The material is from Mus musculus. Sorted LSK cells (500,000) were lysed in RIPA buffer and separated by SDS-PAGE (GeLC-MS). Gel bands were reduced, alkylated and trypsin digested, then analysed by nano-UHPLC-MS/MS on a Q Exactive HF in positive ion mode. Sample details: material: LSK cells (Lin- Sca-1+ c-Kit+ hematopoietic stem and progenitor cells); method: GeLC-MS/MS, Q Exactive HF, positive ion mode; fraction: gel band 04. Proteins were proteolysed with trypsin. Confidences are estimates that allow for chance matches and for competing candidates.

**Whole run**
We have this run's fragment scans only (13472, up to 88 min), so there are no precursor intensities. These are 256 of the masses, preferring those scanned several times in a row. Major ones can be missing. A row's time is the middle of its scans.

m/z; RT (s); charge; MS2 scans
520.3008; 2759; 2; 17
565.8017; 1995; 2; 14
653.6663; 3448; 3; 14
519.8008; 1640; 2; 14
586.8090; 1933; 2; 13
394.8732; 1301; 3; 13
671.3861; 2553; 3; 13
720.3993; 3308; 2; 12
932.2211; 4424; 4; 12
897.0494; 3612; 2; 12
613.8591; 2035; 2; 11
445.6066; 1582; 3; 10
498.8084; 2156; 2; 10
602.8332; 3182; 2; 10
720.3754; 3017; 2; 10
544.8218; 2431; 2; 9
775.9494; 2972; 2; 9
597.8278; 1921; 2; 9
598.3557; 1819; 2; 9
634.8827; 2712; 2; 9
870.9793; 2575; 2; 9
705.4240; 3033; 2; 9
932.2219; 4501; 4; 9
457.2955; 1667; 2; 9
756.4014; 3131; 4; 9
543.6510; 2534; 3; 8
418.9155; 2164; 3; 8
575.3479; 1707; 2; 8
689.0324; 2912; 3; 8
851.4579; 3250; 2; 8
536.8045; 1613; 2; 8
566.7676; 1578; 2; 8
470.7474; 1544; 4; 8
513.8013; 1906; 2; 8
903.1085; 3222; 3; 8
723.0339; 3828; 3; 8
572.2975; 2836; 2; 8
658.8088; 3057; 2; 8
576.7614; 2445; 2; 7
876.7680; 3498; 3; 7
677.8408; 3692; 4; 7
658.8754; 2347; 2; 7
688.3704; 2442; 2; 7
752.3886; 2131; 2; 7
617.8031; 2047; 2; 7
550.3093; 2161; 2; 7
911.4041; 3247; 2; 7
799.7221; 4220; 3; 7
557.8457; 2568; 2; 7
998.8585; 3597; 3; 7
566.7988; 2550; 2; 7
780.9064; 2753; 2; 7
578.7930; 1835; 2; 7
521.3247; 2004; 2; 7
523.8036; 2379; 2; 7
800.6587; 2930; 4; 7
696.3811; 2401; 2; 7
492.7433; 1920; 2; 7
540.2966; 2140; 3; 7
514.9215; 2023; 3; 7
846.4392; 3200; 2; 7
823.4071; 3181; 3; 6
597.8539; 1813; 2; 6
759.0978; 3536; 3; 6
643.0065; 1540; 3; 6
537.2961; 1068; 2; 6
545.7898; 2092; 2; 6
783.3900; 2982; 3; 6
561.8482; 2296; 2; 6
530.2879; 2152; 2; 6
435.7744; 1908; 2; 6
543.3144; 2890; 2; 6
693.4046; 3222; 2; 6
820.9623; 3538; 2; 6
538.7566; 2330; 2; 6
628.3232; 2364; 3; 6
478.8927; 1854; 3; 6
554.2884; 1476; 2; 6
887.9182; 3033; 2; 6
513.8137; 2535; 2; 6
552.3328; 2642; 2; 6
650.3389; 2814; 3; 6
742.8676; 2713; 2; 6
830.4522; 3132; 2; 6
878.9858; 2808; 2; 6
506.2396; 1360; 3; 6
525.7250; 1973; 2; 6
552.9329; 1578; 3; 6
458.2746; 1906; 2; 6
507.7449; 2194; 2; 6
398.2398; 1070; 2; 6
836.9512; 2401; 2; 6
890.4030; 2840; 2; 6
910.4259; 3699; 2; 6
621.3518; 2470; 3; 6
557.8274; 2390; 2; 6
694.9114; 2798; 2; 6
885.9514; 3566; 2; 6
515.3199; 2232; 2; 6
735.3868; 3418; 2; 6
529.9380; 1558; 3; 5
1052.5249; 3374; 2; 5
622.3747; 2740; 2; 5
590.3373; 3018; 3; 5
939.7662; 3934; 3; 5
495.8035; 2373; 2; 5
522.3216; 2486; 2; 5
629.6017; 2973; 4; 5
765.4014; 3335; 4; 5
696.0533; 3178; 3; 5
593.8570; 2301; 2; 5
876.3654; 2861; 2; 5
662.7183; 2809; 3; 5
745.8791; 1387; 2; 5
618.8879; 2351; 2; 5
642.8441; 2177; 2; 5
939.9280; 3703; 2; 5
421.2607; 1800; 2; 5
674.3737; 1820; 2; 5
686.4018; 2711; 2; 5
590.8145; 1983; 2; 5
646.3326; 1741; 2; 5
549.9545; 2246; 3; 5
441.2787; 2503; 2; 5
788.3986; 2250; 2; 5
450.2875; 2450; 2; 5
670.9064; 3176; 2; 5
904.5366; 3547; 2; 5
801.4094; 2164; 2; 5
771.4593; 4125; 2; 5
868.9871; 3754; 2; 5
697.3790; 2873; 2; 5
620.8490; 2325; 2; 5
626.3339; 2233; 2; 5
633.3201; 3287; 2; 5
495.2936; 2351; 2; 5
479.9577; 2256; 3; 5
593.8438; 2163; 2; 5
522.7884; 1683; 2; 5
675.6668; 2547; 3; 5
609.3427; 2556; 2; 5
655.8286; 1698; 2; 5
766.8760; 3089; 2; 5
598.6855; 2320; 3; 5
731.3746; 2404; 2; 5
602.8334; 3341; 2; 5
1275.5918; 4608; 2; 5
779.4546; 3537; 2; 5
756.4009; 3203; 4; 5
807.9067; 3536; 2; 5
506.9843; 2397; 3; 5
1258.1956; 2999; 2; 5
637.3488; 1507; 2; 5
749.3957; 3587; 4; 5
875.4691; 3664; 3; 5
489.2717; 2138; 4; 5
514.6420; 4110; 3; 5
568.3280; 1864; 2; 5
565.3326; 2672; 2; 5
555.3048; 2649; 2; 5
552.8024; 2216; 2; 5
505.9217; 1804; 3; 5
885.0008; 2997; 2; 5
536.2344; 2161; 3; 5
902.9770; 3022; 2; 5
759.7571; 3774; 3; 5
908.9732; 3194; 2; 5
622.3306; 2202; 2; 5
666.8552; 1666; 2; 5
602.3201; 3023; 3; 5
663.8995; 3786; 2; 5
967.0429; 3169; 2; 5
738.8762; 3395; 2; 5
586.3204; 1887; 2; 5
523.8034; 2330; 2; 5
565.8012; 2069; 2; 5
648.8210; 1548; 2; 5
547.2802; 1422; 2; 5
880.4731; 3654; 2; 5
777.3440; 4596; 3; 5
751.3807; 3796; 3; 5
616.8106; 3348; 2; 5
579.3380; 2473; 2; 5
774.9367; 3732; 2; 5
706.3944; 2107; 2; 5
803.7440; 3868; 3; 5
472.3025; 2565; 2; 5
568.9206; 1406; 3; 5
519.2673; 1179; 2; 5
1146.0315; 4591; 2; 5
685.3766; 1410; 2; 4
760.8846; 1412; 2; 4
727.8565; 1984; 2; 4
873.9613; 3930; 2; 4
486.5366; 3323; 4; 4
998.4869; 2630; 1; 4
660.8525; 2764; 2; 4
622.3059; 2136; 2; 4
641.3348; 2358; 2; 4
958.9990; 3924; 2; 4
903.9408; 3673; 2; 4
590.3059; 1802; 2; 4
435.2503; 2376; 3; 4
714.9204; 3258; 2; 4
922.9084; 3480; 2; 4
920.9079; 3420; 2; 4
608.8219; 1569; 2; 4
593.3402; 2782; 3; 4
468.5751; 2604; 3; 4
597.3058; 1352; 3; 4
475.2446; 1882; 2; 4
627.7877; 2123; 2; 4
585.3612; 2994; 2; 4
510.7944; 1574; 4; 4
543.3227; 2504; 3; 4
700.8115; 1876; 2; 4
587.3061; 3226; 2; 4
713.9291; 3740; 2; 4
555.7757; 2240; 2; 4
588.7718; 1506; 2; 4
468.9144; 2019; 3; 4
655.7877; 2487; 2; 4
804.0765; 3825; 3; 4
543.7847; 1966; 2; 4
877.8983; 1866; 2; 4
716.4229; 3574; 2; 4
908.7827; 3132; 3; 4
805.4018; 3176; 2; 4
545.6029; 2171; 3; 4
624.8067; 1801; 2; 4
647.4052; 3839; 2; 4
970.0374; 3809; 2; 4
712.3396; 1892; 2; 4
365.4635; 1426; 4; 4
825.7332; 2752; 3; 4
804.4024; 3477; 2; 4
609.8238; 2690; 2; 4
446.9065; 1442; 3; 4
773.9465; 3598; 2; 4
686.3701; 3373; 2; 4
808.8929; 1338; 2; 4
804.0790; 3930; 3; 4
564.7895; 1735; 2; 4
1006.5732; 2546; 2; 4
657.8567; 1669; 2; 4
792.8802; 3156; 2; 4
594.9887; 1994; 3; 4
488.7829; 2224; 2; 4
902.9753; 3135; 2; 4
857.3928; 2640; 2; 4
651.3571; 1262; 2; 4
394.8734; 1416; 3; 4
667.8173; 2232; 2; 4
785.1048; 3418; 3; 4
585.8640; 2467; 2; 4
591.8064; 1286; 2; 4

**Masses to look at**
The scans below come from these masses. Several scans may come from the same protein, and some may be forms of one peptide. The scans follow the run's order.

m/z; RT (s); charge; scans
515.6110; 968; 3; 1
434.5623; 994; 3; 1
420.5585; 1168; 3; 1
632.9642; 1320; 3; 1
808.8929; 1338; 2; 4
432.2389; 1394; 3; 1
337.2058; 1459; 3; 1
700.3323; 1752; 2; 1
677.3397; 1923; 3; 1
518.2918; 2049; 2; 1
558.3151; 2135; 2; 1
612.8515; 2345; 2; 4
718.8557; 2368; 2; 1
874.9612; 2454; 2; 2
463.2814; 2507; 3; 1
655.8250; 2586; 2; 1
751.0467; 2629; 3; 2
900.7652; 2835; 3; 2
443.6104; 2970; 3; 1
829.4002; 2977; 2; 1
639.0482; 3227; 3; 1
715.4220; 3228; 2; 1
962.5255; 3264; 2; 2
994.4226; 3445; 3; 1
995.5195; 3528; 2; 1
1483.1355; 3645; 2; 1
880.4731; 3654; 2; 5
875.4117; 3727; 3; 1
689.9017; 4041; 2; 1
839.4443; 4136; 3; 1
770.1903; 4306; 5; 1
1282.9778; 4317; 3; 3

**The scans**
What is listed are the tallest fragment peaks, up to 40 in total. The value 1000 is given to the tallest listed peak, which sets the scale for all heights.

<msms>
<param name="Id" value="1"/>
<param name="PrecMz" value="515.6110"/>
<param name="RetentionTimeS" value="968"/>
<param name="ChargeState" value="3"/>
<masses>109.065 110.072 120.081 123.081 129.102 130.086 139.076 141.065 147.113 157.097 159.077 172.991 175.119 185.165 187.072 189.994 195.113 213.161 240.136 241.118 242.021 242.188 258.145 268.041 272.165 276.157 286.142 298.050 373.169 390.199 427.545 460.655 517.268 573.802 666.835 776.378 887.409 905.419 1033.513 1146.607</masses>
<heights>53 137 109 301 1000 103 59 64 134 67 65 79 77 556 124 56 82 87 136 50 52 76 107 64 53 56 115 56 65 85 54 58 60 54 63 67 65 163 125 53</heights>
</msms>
Fragment annotation:
- 129.102: y1-H2O+
- 185.165: a2+
- 905.419: y7+
- 147.113: y1+
- 1033.513: y8+
- 286.142: internal VGE
- 258.145: y2-H2O+
- 130.086: y1-NH3+
- 213.161: b2+
- 390.199: y3+
- 242.188: a3+
- 776.378: y6+
- 887.409: y7-H2O+
- 373.169: y3-NH3+
- 666.835: y11++
- 517.268: y8++
- 276.157: y2+
- 573.802: y9++
- 1146.607: y9+
Proposed sequence: LVGEIKEEEKNEK, probability 99%

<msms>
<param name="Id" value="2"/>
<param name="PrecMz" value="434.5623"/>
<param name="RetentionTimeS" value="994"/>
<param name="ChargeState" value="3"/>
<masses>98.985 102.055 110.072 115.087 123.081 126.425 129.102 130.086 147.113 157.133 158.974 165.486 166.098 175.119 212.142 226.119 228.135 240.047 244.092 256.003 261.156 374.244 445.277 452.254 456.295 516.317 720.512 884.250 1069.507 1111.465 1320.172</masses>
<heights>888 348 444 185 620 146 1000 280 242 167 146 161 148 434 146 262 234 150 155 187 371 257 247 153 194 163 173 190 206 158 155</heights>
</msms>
Fragment annotation:
- 129.102: y1-H2O+
- 261.156: y2+
- 102.055: E immonium
- 130.086: y1-NH3+
- 374.244: y3+
- 445.277: y4+
- 147.113: y1+
- 516.317: y5+
- 244.092: b2+
Proposed sequence: NEKLEGDAALNK, probability 99%

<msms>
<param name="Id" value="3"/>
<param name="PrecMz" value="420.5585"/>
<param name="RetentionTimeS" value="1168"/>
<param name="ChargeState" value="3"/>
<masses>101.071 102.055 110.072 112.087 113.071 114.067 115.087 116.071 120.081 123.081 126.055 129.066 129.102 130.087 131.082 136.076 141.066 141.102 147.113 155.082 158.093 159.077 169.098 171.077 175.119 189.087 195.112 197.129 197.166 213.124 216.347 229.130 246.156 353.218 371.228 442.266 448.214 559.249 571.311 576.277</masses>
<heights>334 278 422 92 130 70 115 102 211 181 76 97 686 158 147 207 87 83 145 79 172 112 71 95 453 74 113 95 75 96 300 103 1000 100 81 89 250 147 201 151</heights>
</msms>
Fragment annotation:
- 246.156: y2+
- 175.119: y1+
- 101.071: Q immonium
- 102.055: E immonium
- 448.214: y4+
- 571.311: b5+
- 158.093: y1-NH3+
- 576.277: y5+
- 559.249: y5-NH3+
- 229.130: y2-NH3+
- 353.218: b3-H2O+
- 213.124: b4-NH3++
- 112.087: R-NH3 immonium
- 442.266: b4+
- 371.228: b3+
Proposed sequence: KLEAELQSDAR, probability 99%

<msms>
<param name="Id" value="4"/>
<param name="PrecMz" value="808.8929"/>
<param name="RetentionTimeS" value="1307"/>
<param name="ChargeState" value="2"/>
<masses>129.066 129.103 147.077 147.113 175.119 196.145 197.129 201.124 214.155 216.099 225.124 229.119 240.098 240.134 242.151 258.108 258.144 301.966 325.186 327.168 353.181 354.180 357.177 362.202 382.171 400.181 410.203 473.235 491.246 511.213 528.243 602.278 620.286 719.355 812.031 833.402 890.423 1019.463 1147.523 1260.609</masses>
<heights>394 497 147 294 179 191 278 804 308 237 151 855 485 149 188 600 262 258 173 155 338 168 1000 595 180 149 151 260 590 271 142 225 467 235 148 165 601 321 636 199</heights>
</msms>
Fragment annotation:
- 357.177: b3+
- 229.119: b2+
- 201.124: a2+
- 1147.523: y11+
- 890.423: y8+
- 258.108: internal EQ
- 362.202: y3+
- 491.246: y4+
- 129.103: y1-H2O+
- 240.098: internal EQ-H2O
- 620.286: y5+
- 129.066: internal GA
- 1019.463: y9+
- 214.155: internal QL-CO
- 147.113: y1+
- 258.144: y2-NH3+
- 473.235: y4-H2O+
- 216.099: internal SQ
- 719.355: y6+
- 602.278: y5-H2O+
- 1260.609: y12+
- 242.151: internal QL
- 833.402: y7+
- 400.181: internal EGNV
Proposed sequence: VEQLGAEGNVEESQK, probability 99%

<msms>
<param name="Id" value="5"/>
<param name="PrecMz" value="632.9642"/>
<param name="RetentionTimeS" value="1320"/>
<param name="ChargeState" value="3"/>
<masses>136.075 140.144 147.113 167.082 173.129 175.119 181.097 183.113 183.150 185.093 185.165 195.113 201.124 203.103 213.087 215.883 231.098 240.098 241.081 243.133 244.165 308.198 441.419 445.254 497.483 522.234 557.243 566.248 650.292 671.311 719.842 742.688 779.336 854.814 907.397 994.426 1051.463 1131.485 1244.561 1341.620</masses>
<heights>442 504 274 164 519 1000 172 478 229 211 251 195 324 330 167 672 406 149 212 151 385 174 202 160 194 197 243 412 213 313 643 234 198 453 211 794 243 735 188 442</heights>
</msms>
Fragment annotation:
- 175.119: y1+
- 994.426: y8+
- 1131.485: y9+
- 719.842: y12++
- 173.129: a2+
- 183.113: b2-H2O+
- 1341.620: y11+
- 566.248: y9++
- 231.098: internal TE
- 203.103: internal TE-CO
- 201.124: b2+
- 671.311: y11++
- 557.243: y9-H2O++
- 650.292: y5+
- 907.397: y7+
- 779.336: y6+
- 522.234: y4+
- 195.113: internal PP
- 1244.561: y10+
- 308.198: internal PPI
- 213.087: internal TE-H2O
- 445.254: internal PPIH
Proposed sequence: VTEEPPIHSQEQTMDR, probability 99%

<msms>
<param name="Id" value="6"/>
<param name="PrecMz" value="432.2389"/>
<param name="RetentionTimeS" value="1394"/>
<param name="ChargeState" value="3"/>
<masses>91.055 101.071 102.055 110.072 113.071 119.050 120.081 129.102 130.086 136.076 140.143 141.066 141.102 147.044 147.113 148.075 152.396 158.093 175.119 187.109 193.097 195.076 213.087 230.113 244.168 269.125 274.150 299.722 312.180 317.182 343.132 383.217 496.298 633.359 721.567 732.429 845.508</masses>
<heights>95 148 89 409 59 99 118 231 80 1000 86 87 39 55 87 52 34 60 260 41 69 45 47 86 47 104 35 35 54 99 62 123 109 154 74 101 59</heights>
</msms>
Fragment annotation:
- 136.076: Y immonium
- 110.072: H immonium
- 175.119: y1+
- 633.359: y5+
- 101.071: Q immonium
- 383.217: y3+
- 496.298: y4+
- 732.429: y6+
- 317.182: y5++
- 230.113: internal TQ
- 193.097: a2+
- 158.093: y1-NH3+
- 845.508: y7+
- 312.180: y2+
Proposed sequence: YGTQLVHLAHR, probability 99%

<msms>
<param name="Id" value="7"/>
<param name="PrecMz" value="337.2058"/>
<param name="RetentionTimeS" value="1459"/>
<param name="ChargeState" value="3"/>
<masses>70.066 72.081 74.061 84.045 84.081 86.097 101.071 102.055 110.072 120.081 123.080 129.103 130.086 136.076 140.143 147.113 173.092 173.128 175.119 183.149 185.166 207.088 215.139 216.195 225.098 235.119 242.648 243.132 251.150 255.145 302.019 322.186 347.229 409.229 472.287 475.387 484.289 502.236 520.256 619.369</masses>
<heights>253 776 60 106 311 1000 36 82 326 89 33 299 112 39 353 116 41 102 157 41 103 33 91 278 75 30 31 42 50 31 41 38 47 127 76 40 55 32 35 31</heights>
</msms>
Fragment annotation:
- 86.097: L/I immonium
- 110.072: H immonium
- 84.081: K-NH3 immonium
- 129.103: y1-H2O+
- 70.066: P immonium
- 147.113: y1+
- 130.086: y1-NH3+
- 215.139: b2+
- 74.061: y1++
- 484.289: y4+
- 347.229: y3+
- 242.648: y4++
Proposed sequence: LTLTPHSLK, probability 98%

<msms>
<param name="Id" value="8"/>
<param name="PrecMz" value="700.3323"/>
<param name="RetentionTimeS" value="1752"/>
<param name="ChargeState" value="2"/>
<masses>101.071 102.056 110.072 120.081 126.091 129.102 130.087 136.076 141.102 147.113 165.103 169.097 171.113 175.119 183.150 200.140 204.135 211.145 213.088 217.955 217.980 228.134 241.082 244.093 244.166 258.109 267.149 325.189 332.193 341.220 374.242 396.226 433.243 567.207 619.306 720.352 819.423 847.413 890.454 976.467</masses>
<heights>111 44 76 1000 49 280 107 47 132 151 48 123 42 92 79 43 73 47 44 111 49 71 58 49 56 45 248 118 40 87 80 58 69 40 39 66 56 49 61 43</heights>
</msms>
Fragment annotation: no ion series assigned
Proposed sequence: no confident match

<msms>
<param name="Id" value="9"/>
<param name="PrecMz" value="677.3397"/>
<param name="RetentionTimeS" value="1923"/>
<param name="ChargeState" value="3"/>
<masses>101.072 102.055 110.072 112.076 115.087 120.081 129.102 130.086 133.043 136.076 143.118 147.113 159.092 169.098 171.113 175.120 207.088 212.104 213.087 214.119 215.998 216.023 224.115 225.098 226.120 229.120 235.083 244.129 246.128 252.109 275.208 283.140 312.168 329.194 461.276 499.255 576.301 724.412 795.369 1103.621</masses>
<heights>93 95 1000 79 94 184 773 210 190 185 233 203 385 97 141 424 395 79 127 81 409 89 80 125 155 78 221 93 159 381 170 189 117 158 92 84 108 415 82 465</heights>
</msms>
Fragment annotation:
- 110.072: H immonium
- 129.102: y1-H2O+
- 159.092: W immonium
- 143.118: a2+
- 130.086: y1-NH3+
- 147.113: y1+
- 133.043: C(cam) immonium
- 275.208: y2+
- 329.194: a3+
- 171.113: b2+
- 576.301: y5+
- 461.276: y4+
- 795.369: b7+
Proposed sequence: VAWVSHDSTVC[Carbamidomethyl]LVDADKK, probability 90%

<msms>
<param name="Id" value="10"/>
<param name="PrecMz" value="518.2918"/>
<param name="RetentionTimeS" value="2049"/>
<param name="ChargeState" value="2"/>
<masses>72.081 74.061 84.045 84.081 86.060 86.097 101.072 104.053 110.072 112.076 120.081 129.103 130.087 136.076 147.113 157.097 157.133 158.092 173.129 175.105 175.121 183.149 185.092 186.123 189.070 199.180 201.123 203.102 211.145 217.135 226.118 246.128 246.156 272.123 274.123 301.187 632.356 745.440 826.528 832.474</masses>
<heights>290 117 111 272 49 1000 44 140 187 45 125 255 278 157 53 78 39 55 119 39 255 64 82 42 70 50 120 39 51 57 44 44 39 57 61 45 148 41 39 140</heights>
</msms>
Fragment annotation: no ion series assigned
Proposed sequence: no peptide assigned

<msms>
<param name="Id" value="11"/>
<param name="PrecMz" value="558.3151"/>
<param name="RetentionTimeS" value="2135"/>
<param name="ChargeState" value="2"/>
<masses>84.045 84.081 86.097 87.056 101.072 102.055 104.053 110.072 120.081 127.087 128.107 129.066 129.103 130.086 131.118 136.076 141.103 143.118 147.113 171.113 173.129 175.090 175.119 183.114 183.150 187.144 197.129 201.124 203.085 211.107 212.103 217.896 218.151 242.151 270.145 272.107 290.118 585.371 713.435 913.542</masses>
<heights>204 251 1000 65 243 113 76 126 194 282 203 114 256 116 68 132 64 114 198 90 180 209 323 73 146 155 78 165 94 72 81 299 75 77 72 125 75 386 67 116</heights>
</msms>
Fragment annotation:
- 86.097: L/I immonium
- 585.371: y5+
- 175.119: y1+
- 101.072: Q immonium
- 175.090: a2+
- 84.045: Q-NH3 immonium
- 272.107: b3-H2O+
- 913.542: y8+
- 203.085: b2+
- 104.053: M immonium
- 290.118: b3+
- 713.435: y6+
Proposed sequence: AMSLQPSILR, probability 99%

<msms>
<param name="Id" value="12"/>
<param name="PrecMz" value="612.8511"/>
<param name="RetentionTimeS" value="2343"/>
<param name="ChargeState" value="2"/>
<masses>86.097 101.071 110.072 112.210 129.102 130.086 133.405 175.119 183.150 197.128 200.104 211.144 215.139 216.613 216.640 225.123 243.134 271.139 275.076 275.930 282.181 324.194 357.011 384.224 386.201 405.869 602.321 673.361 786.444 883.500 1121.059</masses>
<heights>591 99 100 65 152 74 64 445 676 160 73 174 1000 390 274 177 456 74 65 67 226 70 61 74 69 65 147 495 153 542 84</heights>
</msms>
Fragment annotation:
- 215.139: a2+
- 183.150: internal PI-CO
- 86.097: L/I immonium
- 883.500: y8+
- 673.361: y6+
- 243.134: b2+
- 175.119: y1+
- 282.181: internal PIA
- 225.123: b2-H2O+
- 211.144: internal PI
- 197.128: internal VP
- 786.444: y7+
- 602.321: y5+
- 101.071: Q immonium
- 271.139: internal AAQ
- 384.224: internal IAAQ
- 200.104: internal AQ
- 324.194: b3-H2O+
- 386.201: y3-NH3+
Proposed sequence: ELVPIAAQLDR, probability 99%

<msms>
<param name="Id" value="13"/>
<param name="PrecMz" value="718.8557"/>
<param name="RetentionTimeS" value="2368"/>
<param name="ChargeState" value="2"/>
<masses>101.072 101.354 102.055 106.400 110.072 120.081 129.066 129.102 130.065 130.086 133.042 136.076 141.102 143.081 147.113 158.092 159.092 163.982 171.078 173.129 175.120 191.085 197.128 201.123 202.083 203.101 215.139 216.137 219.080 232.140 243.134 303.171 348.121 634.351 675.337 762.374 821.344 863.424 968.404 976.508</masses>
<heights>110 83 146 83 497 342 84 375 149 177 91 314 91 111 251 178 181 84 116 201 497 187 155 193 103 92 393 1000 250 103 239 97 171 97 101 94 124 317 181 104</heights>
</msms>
Fragment annotation:
- 175.120: y1+
- 863.424: y8+
- 219.080: b2+
- 191.085: a2+
- 158.092: y1-NH3+
- 348.121: b3+
- 102.055: E immonium
- 976.508: y9+
- 232.140: y2+
- 675.337: b6+
- 762.374: b7+
Proposed sequence: SMELLTSSLNEGR, probability 99%

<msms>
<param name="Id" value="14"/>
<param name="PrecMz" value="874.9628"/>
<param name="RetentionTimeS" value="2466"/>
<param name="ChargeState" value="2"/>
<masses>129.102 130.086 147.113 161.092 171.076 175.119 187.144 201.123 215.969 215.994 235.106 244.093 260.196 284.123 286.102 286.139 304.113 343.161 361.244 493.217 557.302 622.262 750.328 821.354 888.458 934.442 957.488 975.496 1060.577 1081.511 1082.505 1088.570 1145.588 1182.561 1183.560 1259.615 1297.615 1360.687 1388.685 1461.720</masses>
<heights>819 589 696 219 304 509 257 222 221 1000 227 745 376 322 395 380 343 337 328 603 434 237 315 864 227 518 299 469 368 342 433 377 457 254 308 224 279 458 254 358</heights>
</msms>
Fragment annotation:
- 129.102: y1-H2O+
- 147.113: y1+
- 130.086: y1-NH3+
- 975.496: b9+
- 1360.687: a13+
- 1145.588: b11+
- 557.302: b5+
- 1088.570: b10+
- 260.196: y2+
- 1060.577: a10+
- 361.244: y3+
- 284.123: b3-H2O+
- 957.488: b9-H2O+
- 1388.685: b13+
- 888.458: b8+
- 1259.615: b12+
Proposed sequence: [Acetyl]-ASTVRPSFSLGNETLK, probability 99%

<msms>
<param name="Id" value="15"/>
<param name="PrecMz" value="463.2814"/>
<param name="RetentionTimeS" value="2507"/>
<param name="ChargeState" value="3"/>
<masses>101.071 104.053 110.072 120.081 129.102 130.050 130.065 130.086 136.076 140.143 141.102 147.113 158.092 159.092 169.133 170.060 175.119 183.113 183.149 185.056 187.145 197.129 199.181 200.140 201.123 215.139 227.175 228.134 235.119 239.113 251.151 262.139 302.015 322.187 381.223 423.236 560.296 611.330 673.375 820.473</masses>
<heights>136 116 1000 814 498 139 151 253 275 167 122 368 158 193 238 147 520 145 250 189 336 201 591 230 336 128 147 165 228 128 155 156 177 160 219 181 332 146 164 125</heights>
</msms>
Fragment annotation:
- 110.072: H immonium
- 199.181: a2+
- 129.102: y1-H2O+
- 147.113: y1+
- 130.086: y1-NH3+
- 381.223: y3+
- 227.175: b2+
- 101.071: Q immonium
- 820.473: y7+
Proposed sequence: LLLDIPLQTPHK, probability 50%

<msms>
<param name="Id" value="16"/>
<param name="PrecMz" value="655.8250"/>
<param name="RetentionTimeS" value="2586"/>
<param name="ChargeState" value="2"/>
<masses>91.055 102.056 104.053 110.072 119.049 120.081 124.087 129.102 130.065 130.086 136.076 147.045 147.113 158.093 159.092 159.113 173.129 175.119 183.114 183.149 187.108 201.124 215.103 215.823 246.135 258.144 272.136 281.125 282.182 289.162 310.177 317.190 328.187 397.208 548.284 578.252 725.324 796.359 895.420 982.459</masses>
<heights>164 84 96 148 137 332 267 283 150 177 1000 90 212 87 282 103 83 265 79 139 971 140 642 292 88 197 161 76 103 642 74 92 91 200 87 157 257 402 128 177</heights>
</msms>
Fragment annotation:
- 187.108: a2+
- 289.162: y2+
- 215.103: b2+
- 796.359: y7+
- 120.081: F immonium
- 175.119: y1+
- 725.324: y6+
- 397.208: b4-H2O+
- 258.144: internal SVA
- 982.459: y9+
- 272.136: y2-NH3+
- 578.252: y5+
- 201.124: internal LS
- 895.420: y8+
- 328.187: b3+
- 158.093: y1-NH3+
- 173.129: internal LS-CO
- 183.114: internal LS-H2O
- 310.177: b3-H2O+
Proposed sequence: DVLSVAFSSDNR via the M+1 peak, probability 90%

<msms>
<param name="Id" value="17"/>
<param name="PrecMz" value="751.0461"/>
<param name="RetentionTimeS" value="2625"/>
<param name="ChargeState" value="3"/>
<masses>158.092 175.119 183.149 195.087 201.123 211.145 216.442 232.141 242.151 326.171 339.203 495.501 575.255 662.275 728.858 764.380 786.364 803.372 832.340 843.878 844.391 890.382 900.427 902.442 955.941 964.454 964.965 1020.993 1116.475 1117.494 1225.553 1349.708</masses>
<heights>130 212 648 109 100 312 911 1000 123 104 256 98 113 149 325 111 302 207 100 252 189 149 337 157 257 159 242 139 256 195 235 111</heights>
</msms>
Fragment annotation:
- 232.141: y2+
- 183.149: a2+
- 900.427: y16++
- 728.858: y13++
- 211.145: b2+
- 786.364: y14++
- 955.941: y17-NH3++
- 339.203: internal PLQ
- 1116.475: y10+
- 843.878: y15++
- 175.119: y1+
- 964.454: y17++
- 662.275: y6+
- 890.382: y8+
- 1020.993: y18++
- 158.092: y1-NH3+
- 242.151: internal LQ
- 326.171: internal PEV
Proposed sequence: LPLQLDDAIRPEVEGEEDGR, probability 99%

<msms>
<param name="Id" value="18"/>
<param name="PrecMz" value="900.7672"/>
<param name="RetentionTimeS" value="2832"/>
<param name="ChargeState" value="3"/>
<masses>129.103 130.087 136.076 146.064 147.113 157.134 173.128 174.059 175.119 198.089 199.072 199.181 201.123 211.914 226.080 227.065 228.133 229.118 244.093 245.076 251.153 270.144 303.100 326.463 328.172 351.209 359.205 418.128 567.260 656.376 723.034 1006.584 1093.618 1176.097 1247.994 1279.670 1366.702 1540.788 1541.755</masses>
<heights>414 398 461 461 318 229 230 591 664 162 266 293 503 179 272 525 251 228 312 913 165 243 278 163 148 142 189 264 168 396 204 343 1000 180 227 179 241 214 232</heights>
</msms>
Fragment annotation:
- 1093.618: y10+
- 174.059: b1+
- 146.064: a1+
- 129.103: y1-H2O+
- 130.087: y1-NH3+
- 656.376: y6+
- 1006.584: y9+
- 147.113: y1+
- 303.100: b2+
- 418.128: b3+
- 1366.702: y13+
- 1540.788: y15+
- 1279.670: y12+
Proposed sequence: [Acetyl]-MEDIDQSSLVSSSADSPPRPPPAFK, probability 90%

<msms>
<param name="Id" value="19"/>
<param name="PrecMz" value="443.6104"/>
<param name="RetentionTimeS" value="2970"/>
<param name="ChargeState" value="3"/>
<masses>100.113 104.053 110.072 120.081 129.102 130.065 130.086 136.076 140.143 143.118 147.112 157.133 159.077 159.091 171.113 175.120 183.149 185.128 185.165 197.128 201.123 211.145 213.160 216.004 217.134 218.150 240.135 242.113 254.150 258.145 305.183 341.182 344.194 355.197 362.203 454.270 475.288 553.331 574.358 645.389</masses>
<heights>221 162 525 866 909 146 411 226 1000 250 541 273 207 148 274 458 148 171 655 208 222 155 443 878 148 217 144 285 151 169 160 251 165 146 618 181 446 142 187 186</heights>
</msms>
Fragment annotation:
- 129.102: y1-H2O+
- 185.165: a2+
- 362.203: y4+
- 147.112: y1+
- 475.288: y5+
- 213.160: b2+
- 130.086: y1-NH3+
- 201.123: y2-NH3+
- 218.150: y2+
- 574.358: y6+
- 645.389: y7+
- 454.270: b5-H2O+
- 258.145: internal VTG
- 344.194: y4-H2O+
- 305.183: y3+
- 240.135: internal VTG-H2O
- 553.331: b6-H2O+
Proposed sequence: LVTGTVLAVLGSAK, probability 99%

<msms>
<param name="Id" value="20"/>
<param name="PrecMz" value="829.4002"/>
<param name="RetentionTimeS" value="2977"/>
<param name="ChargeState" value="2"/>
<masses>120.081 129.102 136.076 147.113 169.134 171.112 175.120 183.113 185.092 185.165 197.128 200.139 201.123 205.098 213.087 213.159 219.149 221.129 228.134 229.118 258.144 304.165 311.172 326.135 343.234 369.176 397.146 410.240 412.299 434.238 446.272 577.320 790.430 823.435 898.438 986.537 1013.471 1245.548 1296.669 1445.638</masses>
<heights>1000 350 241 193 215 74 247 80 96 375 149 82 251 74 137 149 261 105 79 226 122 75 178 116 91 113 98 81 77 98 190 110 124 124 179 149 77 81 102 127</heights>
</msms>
Fragment annotation:
- 120.081: F immonium
- 185.165: a2+
- 175.120: y1+
- 136.076: Y immonium
- 898.438: y7+
- 213.159: b2+
- 1445.638: y12+
- 1245.548: y10+
- 1013.471: y8+
- 304.165: y2+
Proposed sequence: IVAETMDNYLFGER, probability 90%

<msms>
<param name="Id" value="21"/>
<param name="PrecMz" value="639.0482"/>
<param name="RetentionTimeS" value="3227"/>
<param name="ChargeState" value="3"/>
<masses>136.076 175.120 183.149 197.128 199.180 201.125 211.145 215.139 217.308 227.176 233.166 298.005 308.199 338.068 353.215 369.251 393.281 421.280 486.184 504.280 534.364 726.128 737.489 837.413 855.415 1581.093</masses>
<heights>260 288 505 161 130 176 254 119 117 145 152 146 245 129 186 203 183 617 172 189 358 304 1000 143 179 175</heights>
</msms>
Fragment annotation:
- 421.280: b4+
- 183.149: a2+
- 534.364: b5+
- 175.120: y1+
- 211.145: b2+
- 308.199: b3+
- 369.251: internal LLAA
Proposed sequence: PLPLLLAALC[Carbamidomethyl]LAASPAPAR, probability 90%

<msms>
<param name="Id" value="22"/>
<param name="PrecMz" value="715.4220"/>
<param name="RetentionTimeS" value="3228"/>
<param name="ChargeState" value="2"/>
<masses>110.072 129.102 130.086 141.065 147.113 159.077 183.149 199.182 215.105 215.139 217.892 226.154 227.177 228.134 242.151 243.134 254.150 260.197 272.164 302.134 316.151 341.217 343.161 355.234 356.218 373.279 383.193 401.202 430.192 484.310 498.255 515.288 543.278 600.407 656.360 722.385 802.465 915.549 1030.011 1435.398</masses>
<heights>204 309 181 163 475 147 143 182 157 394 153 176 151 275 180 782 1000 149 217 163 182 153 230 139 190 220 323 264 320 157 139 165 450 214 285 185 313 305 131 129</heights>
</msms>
Fragment annotation: no ion series assigned
Proposed sequence: not identified
Part of the spectrum fits: GTIEILSDVQLIK, charge 2, m/z 714.92; its peaks: y1+ 147.113, b2+ 159.077, y2+ 260.197, y3+ 373.279, b4+ 401.202, y5+ 600.407, y7+ 802.465, y8+ 915.549

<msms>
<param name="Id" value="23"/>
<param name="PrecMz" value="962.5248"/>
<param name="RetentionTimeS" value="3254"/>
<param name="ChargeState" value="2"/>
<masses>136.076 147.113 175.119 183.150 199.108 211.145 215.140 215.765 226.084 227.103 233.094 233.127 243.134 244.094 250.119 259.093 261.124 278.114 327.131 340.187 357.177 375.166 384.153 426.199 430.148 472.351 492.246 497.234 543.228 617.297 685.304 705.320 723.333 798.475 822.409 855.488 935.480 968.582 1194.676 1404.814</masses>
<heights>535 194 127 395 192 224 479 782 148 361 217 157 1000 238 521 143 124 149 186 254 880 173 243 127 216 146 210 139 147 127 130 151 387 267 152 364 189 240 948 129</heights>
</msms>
Fragment annotation:
- 243.134: b2+
- 1194.676: y11+
- 357.177: b3+
- 136.076: Y immonium
- 250.119: internal NY-CO
- 215.140: a2+
- 183.150: internal PI-CO
- 855.488: y8+
- 227.103: internal PE
- 798.475: y7+
- 340.187: internal IPE
- 384.153: internal GPND
- 968.582: y9+
- 244.094: internal EN
- 211.145: internal PI
- 147.113: y1+
- 199.108: internal PE-CO
- 327.131: internal PND
- 375.166: internal NYP
- 233.127: internal YP-CO
- 278.114: internal NY
- 226.084: internal EN-H2O
- 472.351: y4+
- 1404.814: y13+
- 617.297: b5+
- 426.199: internal PNDV
- 261.124: internal YP
Proposed sequence: LENYPIPELGPNDVLLK, probability 99%

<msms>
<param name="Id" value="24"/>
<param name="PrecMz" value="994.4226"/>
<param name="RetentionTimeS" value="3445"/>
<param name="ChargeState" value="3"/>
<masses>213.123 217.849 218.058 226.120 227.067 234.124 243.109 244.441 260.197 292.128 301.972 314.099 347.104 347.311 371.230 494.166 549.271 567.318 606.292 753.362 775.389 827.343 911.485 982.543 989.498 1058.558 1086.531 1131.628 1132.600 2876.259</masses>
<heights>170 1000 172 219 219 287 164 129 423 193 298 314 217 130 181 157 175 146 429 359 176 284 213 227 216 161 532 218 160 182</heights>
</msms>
Fragment annotation:
- 606.292: y5+
- 260.197: y2+
- 753.362: y6+
- 347.104: internal GC[Carbamidomethyl]E
- 371.230: y3-H2O+
- 549.271: y4+
Proposed sequence: [Acetyl]-MEDSMDM[Oxidation]DM[Oxidation]SPLRPQNYLFGC[Carbamidomethyl]ELK, probability 10%; else [Acetyl]-MEDSM[Oxidation]DM[Oxidation]DMSPLRPQNYLFGC[Carbamidomethyl]ELK, probability 10%; else [Acetyl]-MEDSM[Oxidation]DMDM[Oxidation]SPLRPQNYLFGC[Carbamidomethyl]ELK, probability 10%; else [Acetyl]-M[Oxidation]EDSM[Oxidation]DMDMSPLRPQNYLFGC[Carbamidomethyl]ELK, probability 10%
Localization is not certain.

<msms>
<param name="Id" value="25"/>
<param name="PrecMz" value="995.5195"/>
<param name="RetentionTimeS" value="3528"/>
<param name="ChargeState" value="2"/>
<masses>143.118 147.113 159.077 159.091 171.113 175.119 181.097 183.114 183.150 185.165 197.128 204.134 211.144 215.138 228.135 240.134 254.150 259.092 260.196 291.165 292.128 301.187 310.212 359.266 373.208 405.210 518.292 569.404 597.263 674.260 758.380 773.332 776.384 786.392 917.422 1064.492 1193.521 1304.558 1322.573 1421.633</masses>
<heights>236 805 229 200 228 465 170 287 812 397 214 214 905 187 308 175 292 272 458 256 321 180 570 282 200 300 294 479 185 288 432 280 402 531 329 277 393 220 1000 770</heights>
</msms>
Fragment annotation:
- 1322.573: b11+
- 211.144: internal PI
- 183.150: internal PI-CO
- 147.113: y1+
- 1421.633: b12+
- 310.212: internal VPI
- 786.392: b7+
- 569.404: y5+
- 260.196: y2+
- 758.380: a7+
- 1193.521: b10+
- 917.422: b8+
- 254.150: b3-H2O+
- 359.266: y3+
- 1064.492: b9+
- 259.092: internal EE
- 159.077: b2+
- 1304.558: b11-H2O+
- 197.128: internal VP
- 373.208: b4+
- 215.138: internal IT
- 597.263: b10++
Proposed sequence: ASITFEHMFEEVPIVIK, probability 99%

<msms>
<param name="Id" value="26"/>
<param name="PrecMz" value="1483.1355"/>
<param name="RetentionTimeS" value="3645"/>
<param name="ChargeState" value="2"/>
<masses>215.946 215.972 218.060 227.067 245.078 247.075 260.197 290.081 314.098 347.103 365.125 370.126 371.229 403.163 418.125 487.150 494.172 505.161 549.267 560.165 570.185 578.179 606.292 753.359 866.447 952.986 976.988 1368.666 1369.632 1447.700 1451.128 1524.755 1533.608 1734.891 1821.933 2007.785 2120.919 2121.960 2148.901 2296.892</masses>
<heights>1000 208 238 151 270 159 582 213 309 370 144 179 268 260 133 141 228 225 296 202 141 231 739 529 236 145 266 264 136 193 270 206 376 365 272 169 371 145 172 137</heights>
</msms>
Fragment annotation:
- 606.292: y5+
- 260.197: y2+
- 753.359: y6+
- 1533.608: b13-CH4SO+
- 347.103: internal GC[Carbamidomethyl]E
- 1734.891: y14+
- 549.267: y4+
- 1821.933: y15+
- 1451.128: precursor-CH4SO++
- 245.078: internal ED
- 371.229: y3-H2O+
- 976.988: y16++
- 1368.666: y11+
- 403.163: internal C[Carbamidomethyl]EL
- 218.060: internal GC[Carbamidomethyl]
- 866.447: y7+
- 494.172: internal FGC[Carbamidomethyl]E
- 505.161: b4+
- 290.081: internal C[Carbamidomethyl]E
- 1524.755: y12+
- 2148.901: b18-CH4SO+
- 247.075: internal MD
- 227.067: internal ED-H2O
- 365.125: internal FGC[Carbamidomethyl]
- 487.150: b4-H2O+
- 418.125: b3+
Proposed sequence: [Acetyl]-MEDSMDM[Oxidation]DMSPLRPQNYLFGC[Carbamidomethyl]ELK, probability 75%; else [Acetyl]-MEDSM[Oxidation]DMDMSPLRPQNYLFGC[Carbamidomethyl]ELK, probability 20%
Localization is not certain.

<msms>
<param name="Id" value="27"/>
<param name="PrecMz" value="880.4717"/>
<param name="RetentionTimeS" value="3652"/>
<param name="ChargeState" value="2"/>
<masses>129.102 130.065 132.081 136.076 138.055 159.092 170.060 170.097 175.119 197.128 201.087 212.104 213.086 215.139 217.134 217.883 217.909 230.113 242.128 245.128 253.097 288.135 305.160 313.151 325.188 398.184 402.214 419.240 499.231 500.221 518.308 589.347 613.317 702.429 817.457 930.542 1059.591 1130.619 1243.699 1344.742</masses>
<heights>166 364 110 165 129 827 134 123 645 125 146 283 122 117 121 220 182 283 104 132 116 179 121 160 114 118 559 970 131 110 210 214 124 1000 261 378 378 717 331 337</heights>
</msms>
Fragment annotation:
- 702.429: y6+
- 419.240: y3+
- 159.092: W immonium
- 1130.619: y10+
- 175.119: y1+
- 402.214: y3-NH3+
- 1059.591: y9+
- 930.542: y8+
- 1344.742: y12+
- 1243.699: y11+
- 230.113: internal TQ
- 212.104: internal TQ-H2O
- 817.457: y7+
- 589.347: y5+
- 518.308: y4+
- 288.135: b2+
- 201.087: internal AE
- 245.128: internal PF
- 499.231: b4-H2O+
- 197.128: internal VP
- 217.134: internal PF-CO
- 305.160: y2-NH3+
- 398.184: b3-H2O+
- 215.139: internal TL
Proposed sequence: WTQTLAELDLAVPFR, probability 99%

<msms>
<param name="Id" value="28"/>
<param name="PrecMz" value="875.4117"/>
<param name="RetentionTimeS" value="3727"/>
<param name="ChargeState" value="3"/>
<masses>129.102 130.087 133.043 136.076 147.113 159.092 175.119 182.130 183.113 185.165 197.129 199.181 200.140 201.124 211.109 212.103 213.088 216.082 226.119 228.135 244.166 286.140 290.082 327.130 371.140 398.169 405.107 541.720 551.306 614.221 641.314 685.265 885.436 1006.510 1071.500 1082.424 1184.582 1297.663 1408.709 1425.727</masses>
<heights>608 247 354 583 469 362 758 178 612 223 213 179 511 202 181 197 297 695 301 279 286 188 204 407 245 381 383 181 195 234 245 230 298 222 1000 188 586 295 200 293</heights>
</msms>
Fragment annotation:
- 1071.500: y9+
- 175.119: y1+
- 1184.582: y10+
- 200.140: a2+
- 327.130: internal PDN
- 405.107: internal C[Carbamidomethyl]ED
- 398.169: internal APDN
- 133.043: C(cam) immonium
- 885.436: y7+
- 213.088: internal PD
- 1297.663: y11+
- 1425.727: y12+
- 228.135: b2+
- 371.140: b3-NH3+
- 641.314: y5+
- 614.221: b5-H2O+
- 685.265: b6-H2O+
- 290.082: internal C[Carbamidomethyl]E
- 1408.709: y12-NH3+
- 1082.424: b10-H2O+
- 211.109: b2-NH3+
Proposed sequence: QVC[Carbamidomethyl]EDAPDNAVQLLGELMNQSHR, probability 90%

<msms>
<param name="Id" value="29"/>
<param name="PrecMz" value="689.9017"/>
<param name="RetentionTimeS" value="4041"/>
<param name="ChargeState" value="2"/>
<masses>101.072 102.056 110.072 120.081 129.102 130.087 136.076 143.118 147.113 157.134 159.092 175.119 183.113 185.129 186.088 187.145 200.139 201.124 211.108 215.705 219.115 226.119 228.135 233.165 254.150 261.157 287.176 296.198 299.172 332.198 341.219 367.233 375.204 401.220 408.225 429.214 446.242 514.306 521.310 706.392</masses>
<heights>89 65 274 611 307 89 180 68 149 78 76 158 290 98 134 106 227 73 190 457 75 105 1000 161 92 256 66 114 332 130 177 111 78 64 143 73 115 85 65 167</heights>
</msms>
Fragment annotation: no ion series assigned
Proposed sequence: unassigned

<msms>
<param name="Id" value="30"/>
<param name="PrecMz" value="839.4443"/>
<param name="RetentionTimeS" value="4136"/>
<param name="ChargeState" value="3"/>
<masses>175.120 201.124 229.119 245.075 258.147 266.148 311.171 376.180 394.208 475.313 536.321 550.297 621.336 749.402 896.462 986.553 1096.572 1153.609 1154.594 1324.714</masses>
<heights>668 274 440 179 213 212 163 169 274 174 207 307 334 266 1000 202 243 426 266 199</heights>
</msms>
Fragment annotation:
- 896.462: y7+
- 175.120: y1+
- 229.119: internal VE
- 1153.609: y10+
- 621.336: y5+
- 550.297: y4+
- 201.124: internal SL
- 394.208: internal PPAQ
- 749.402: y6+
- 1096.572: y9+
- 258.147: internal LGS
- 266.148: internal PPA
- 311.171: y5++
Proposed sequence: GLLTGEQTPPAQGLGSLFQAFVER, probability 90%

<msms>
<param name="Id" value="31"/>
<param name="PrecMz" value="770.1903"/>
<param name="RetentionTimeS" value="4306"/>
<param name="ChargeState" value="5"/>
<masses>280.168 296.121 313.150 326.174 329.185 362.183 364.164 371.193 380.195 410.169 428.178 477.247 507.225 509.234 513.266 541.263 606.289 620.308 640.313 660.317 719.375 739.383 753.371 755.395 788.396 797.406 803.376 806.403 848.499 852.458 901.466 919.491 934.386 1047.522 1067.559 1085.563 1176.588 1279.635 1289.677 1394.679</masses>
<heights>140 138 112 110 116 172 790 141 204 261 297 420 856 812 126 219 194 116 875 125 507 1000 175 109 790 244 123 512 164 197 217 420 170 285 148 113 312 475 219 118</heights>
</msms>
Fragment annotation:
- 739.383: y6+
- 640.313: y5+
- 507.225: internal PFFD
- 509.234: b4+
- 788.396: b7-H2O+
- 364.164: y3+
- 806.403: b7+
- 719.375: b6+
- 1279.635: y11+
- 919.491: b8+
- 477.247: y4+
- 1176.588: b10+
- 428.178: internal PDTN
- 1047.522: y18-NH3++
- 410.169: internal FFD
- 541.263: internal PDTNI
- 1289.677: b11+
- 901.466: b8-H2O+
- 380.195: b3+
- 852.458: y7+
- 606.289: b5+
- 753.371: b13++
- 362.183: b3-H2O+
- 1067.559: y9+
- 371.193: internal LQE
- 1394.679: y12+
- 329.185: internal SLQ
Proposed sequence: HLEEPLSLQELDTSSGVLLPFFDPDTNIVYLC[Carbamidomethyl]GK, probability 99%

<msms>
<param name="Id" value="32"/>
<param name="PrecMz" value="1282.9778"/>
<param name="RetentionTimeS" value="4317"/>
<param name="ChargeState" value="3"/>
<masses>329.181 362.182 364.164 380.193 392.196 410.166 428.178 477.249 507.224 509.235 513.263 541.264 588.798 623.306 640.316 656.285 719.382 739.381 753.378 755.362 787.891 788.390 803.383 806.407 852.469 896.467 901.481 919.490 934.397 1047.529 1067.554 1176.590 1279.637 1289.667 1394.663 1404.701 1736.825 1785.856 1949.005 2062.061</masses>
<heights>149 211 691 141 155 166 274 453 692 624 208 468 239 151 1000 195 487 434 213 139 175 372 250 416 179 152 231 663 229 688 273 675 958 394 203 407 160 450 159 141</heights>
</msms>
The same neutral mass as scan 31, at another charge and at about the same time. The peaks in common include that scan's y3+, y4+, y5+, y6+, y7+, y9+, y11+ and y12+.
Fragment annotation:
- 640.316: y5+
- 1279.637: y11+
- 507.224: internal PFFD
- 364.164: y3+
- 1176.590: b10+
- 919.490: b8+
- 509.235: b4+
- 719.382: b6+
- 541.264: internal PDTNI
- 477.249: y4+
- 1785.856: y15+
- 739.381: y6+
- 806.407: b7+
- 1404.701: b12+
- 1289.667: b11+
- 788.390: b7-H2O+
- 428.178: internal PDTN
- 1067.554: y9+
- 588.798: b10++
- 901.481: b8-H2O+
- 753.378: b13++
- 362.182: b3-H2O+
- 1394.663: y12+
- 852.469: y7+
- 787.891: b14-H2O++
- 1736.825: b16+
- 1949.005: b18+
- 392.196: internal PFF
- 329.181: internal SLQ
- 2062.061: b19+
- 380.193: b3+
Proposed sequence: HLEEPLSLQELDTSSGVLLPFFDPDTNIVYLC[Carbamidomethyl]GK, probability 99%

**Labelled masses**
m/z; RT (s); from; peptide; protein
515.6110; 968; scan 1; LVGEIKEEEKNEK; Sugt1
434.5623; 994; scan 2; NEKLEGDAALNK; Sugt1
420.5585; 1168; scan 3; KLEAELQSDAR; Nmi
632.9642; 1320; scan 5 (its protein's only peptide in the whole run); VTEEPPIHSQEQTMDR; Dph7 (rests on one peptide)
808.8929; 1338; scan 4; VEQLGAEGNVEESQK; Luc7l2
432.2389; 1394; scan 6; YGTQLVHLAHR; Mcm7
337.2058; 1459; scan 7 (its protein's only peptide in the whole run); LTLTPHSLK; Snap47 (rests on one peptide)
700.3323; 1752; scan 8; unknown; -
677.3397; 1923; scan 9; VAWVSHDSTVC[Carbamidomethyl]LVDADKK; Arpc1b
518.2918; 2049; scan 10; unknown; -
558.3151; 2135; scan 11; AMSLQPSILR; Pold2
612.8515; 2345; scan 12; ELVPIAAQLDR; Acads
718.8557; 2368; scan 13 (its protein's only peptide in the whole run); SMELLTSSLNEGR; Efl1 (rests on one peptide)
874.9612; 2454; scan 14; [Acetyl]-ASTVRPSFSLGNETLK; Pepd
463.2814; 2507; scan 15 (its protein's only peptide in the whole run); LLLDIPLQTPHK (uncertain); Ranbp2, if the peptide is right (rests on one peptide)
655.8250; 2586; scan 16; DVLSVAFSSDNR via the M+1 peak; Rack1
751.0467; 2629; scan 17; LPLQLDDAIRPEVEGEEDGR; Dars1
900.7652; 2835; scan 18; [Acetyl]-MEDIDQSSLVSSSADSPPRPPPAFK; Rtn4
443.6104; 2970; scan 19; LVTGTVLAVLGSAK; Pold2
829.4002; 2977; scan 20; IVAETMDNYLFGER; Nifk
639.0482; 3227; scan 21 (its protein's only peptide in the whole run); PLPLLLAALC[Carbamidomethyl]LAASPAPAR; Ccdc3 (rests on one peptide)
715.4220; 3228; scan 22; unknown; -
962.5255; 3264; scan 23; LENYPIPELGPNDVLLK; Sord
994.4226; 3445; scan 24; [Acetyl]-MEDSMDM[Oxidation]DM[Oxidation]SPLRPQNYLFGC[Carbamidomethyl]ELK (only a guess); Npm1, if the peptide is right
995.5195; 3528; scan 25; ASITFEHMFEEVPIVIK; Eif3h
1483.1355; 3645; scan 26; [Acetyl]-MEDSMDM[Oxidation]DMSPLRPQNYLFGC[Carbamidomethyl]ELK (site uncertain); Npm1
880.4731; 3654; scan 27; WTQTLAELDLAVPFR; Nudc
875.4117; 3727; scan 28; QVC[Carbamidomethyl]EDAPDNAVQLLGELMNQSHR; Galk2
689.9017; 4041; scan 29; unknown; -
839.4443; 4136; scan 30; GLLTGEQTPPAQGLGSLFQAFVER; Scrn2
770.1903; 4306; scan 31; HLEEPLSLQELDTSSGVLLPFFDPDTNIVYLC[Carbamidomethyl]GK; Coro1a
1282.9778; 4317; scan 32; HLEEPLSLQELDTSSGVLLPFFDPDTNIVYLC[Carbamidomethyl]GK; Coro1a

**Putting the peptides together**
- Scans 1 and 2: 2 peptides of Protein SGT1 homolog (Sugt1, Q9CX34). These scans cover residues 261-282 of its 336 residues.
- Scans 11 and 19: 2 peptides of DNA polymerase delta subunit 2 (Pold2, O35654). These scans cover residues 100-109 and 153-166 of its 469 residues.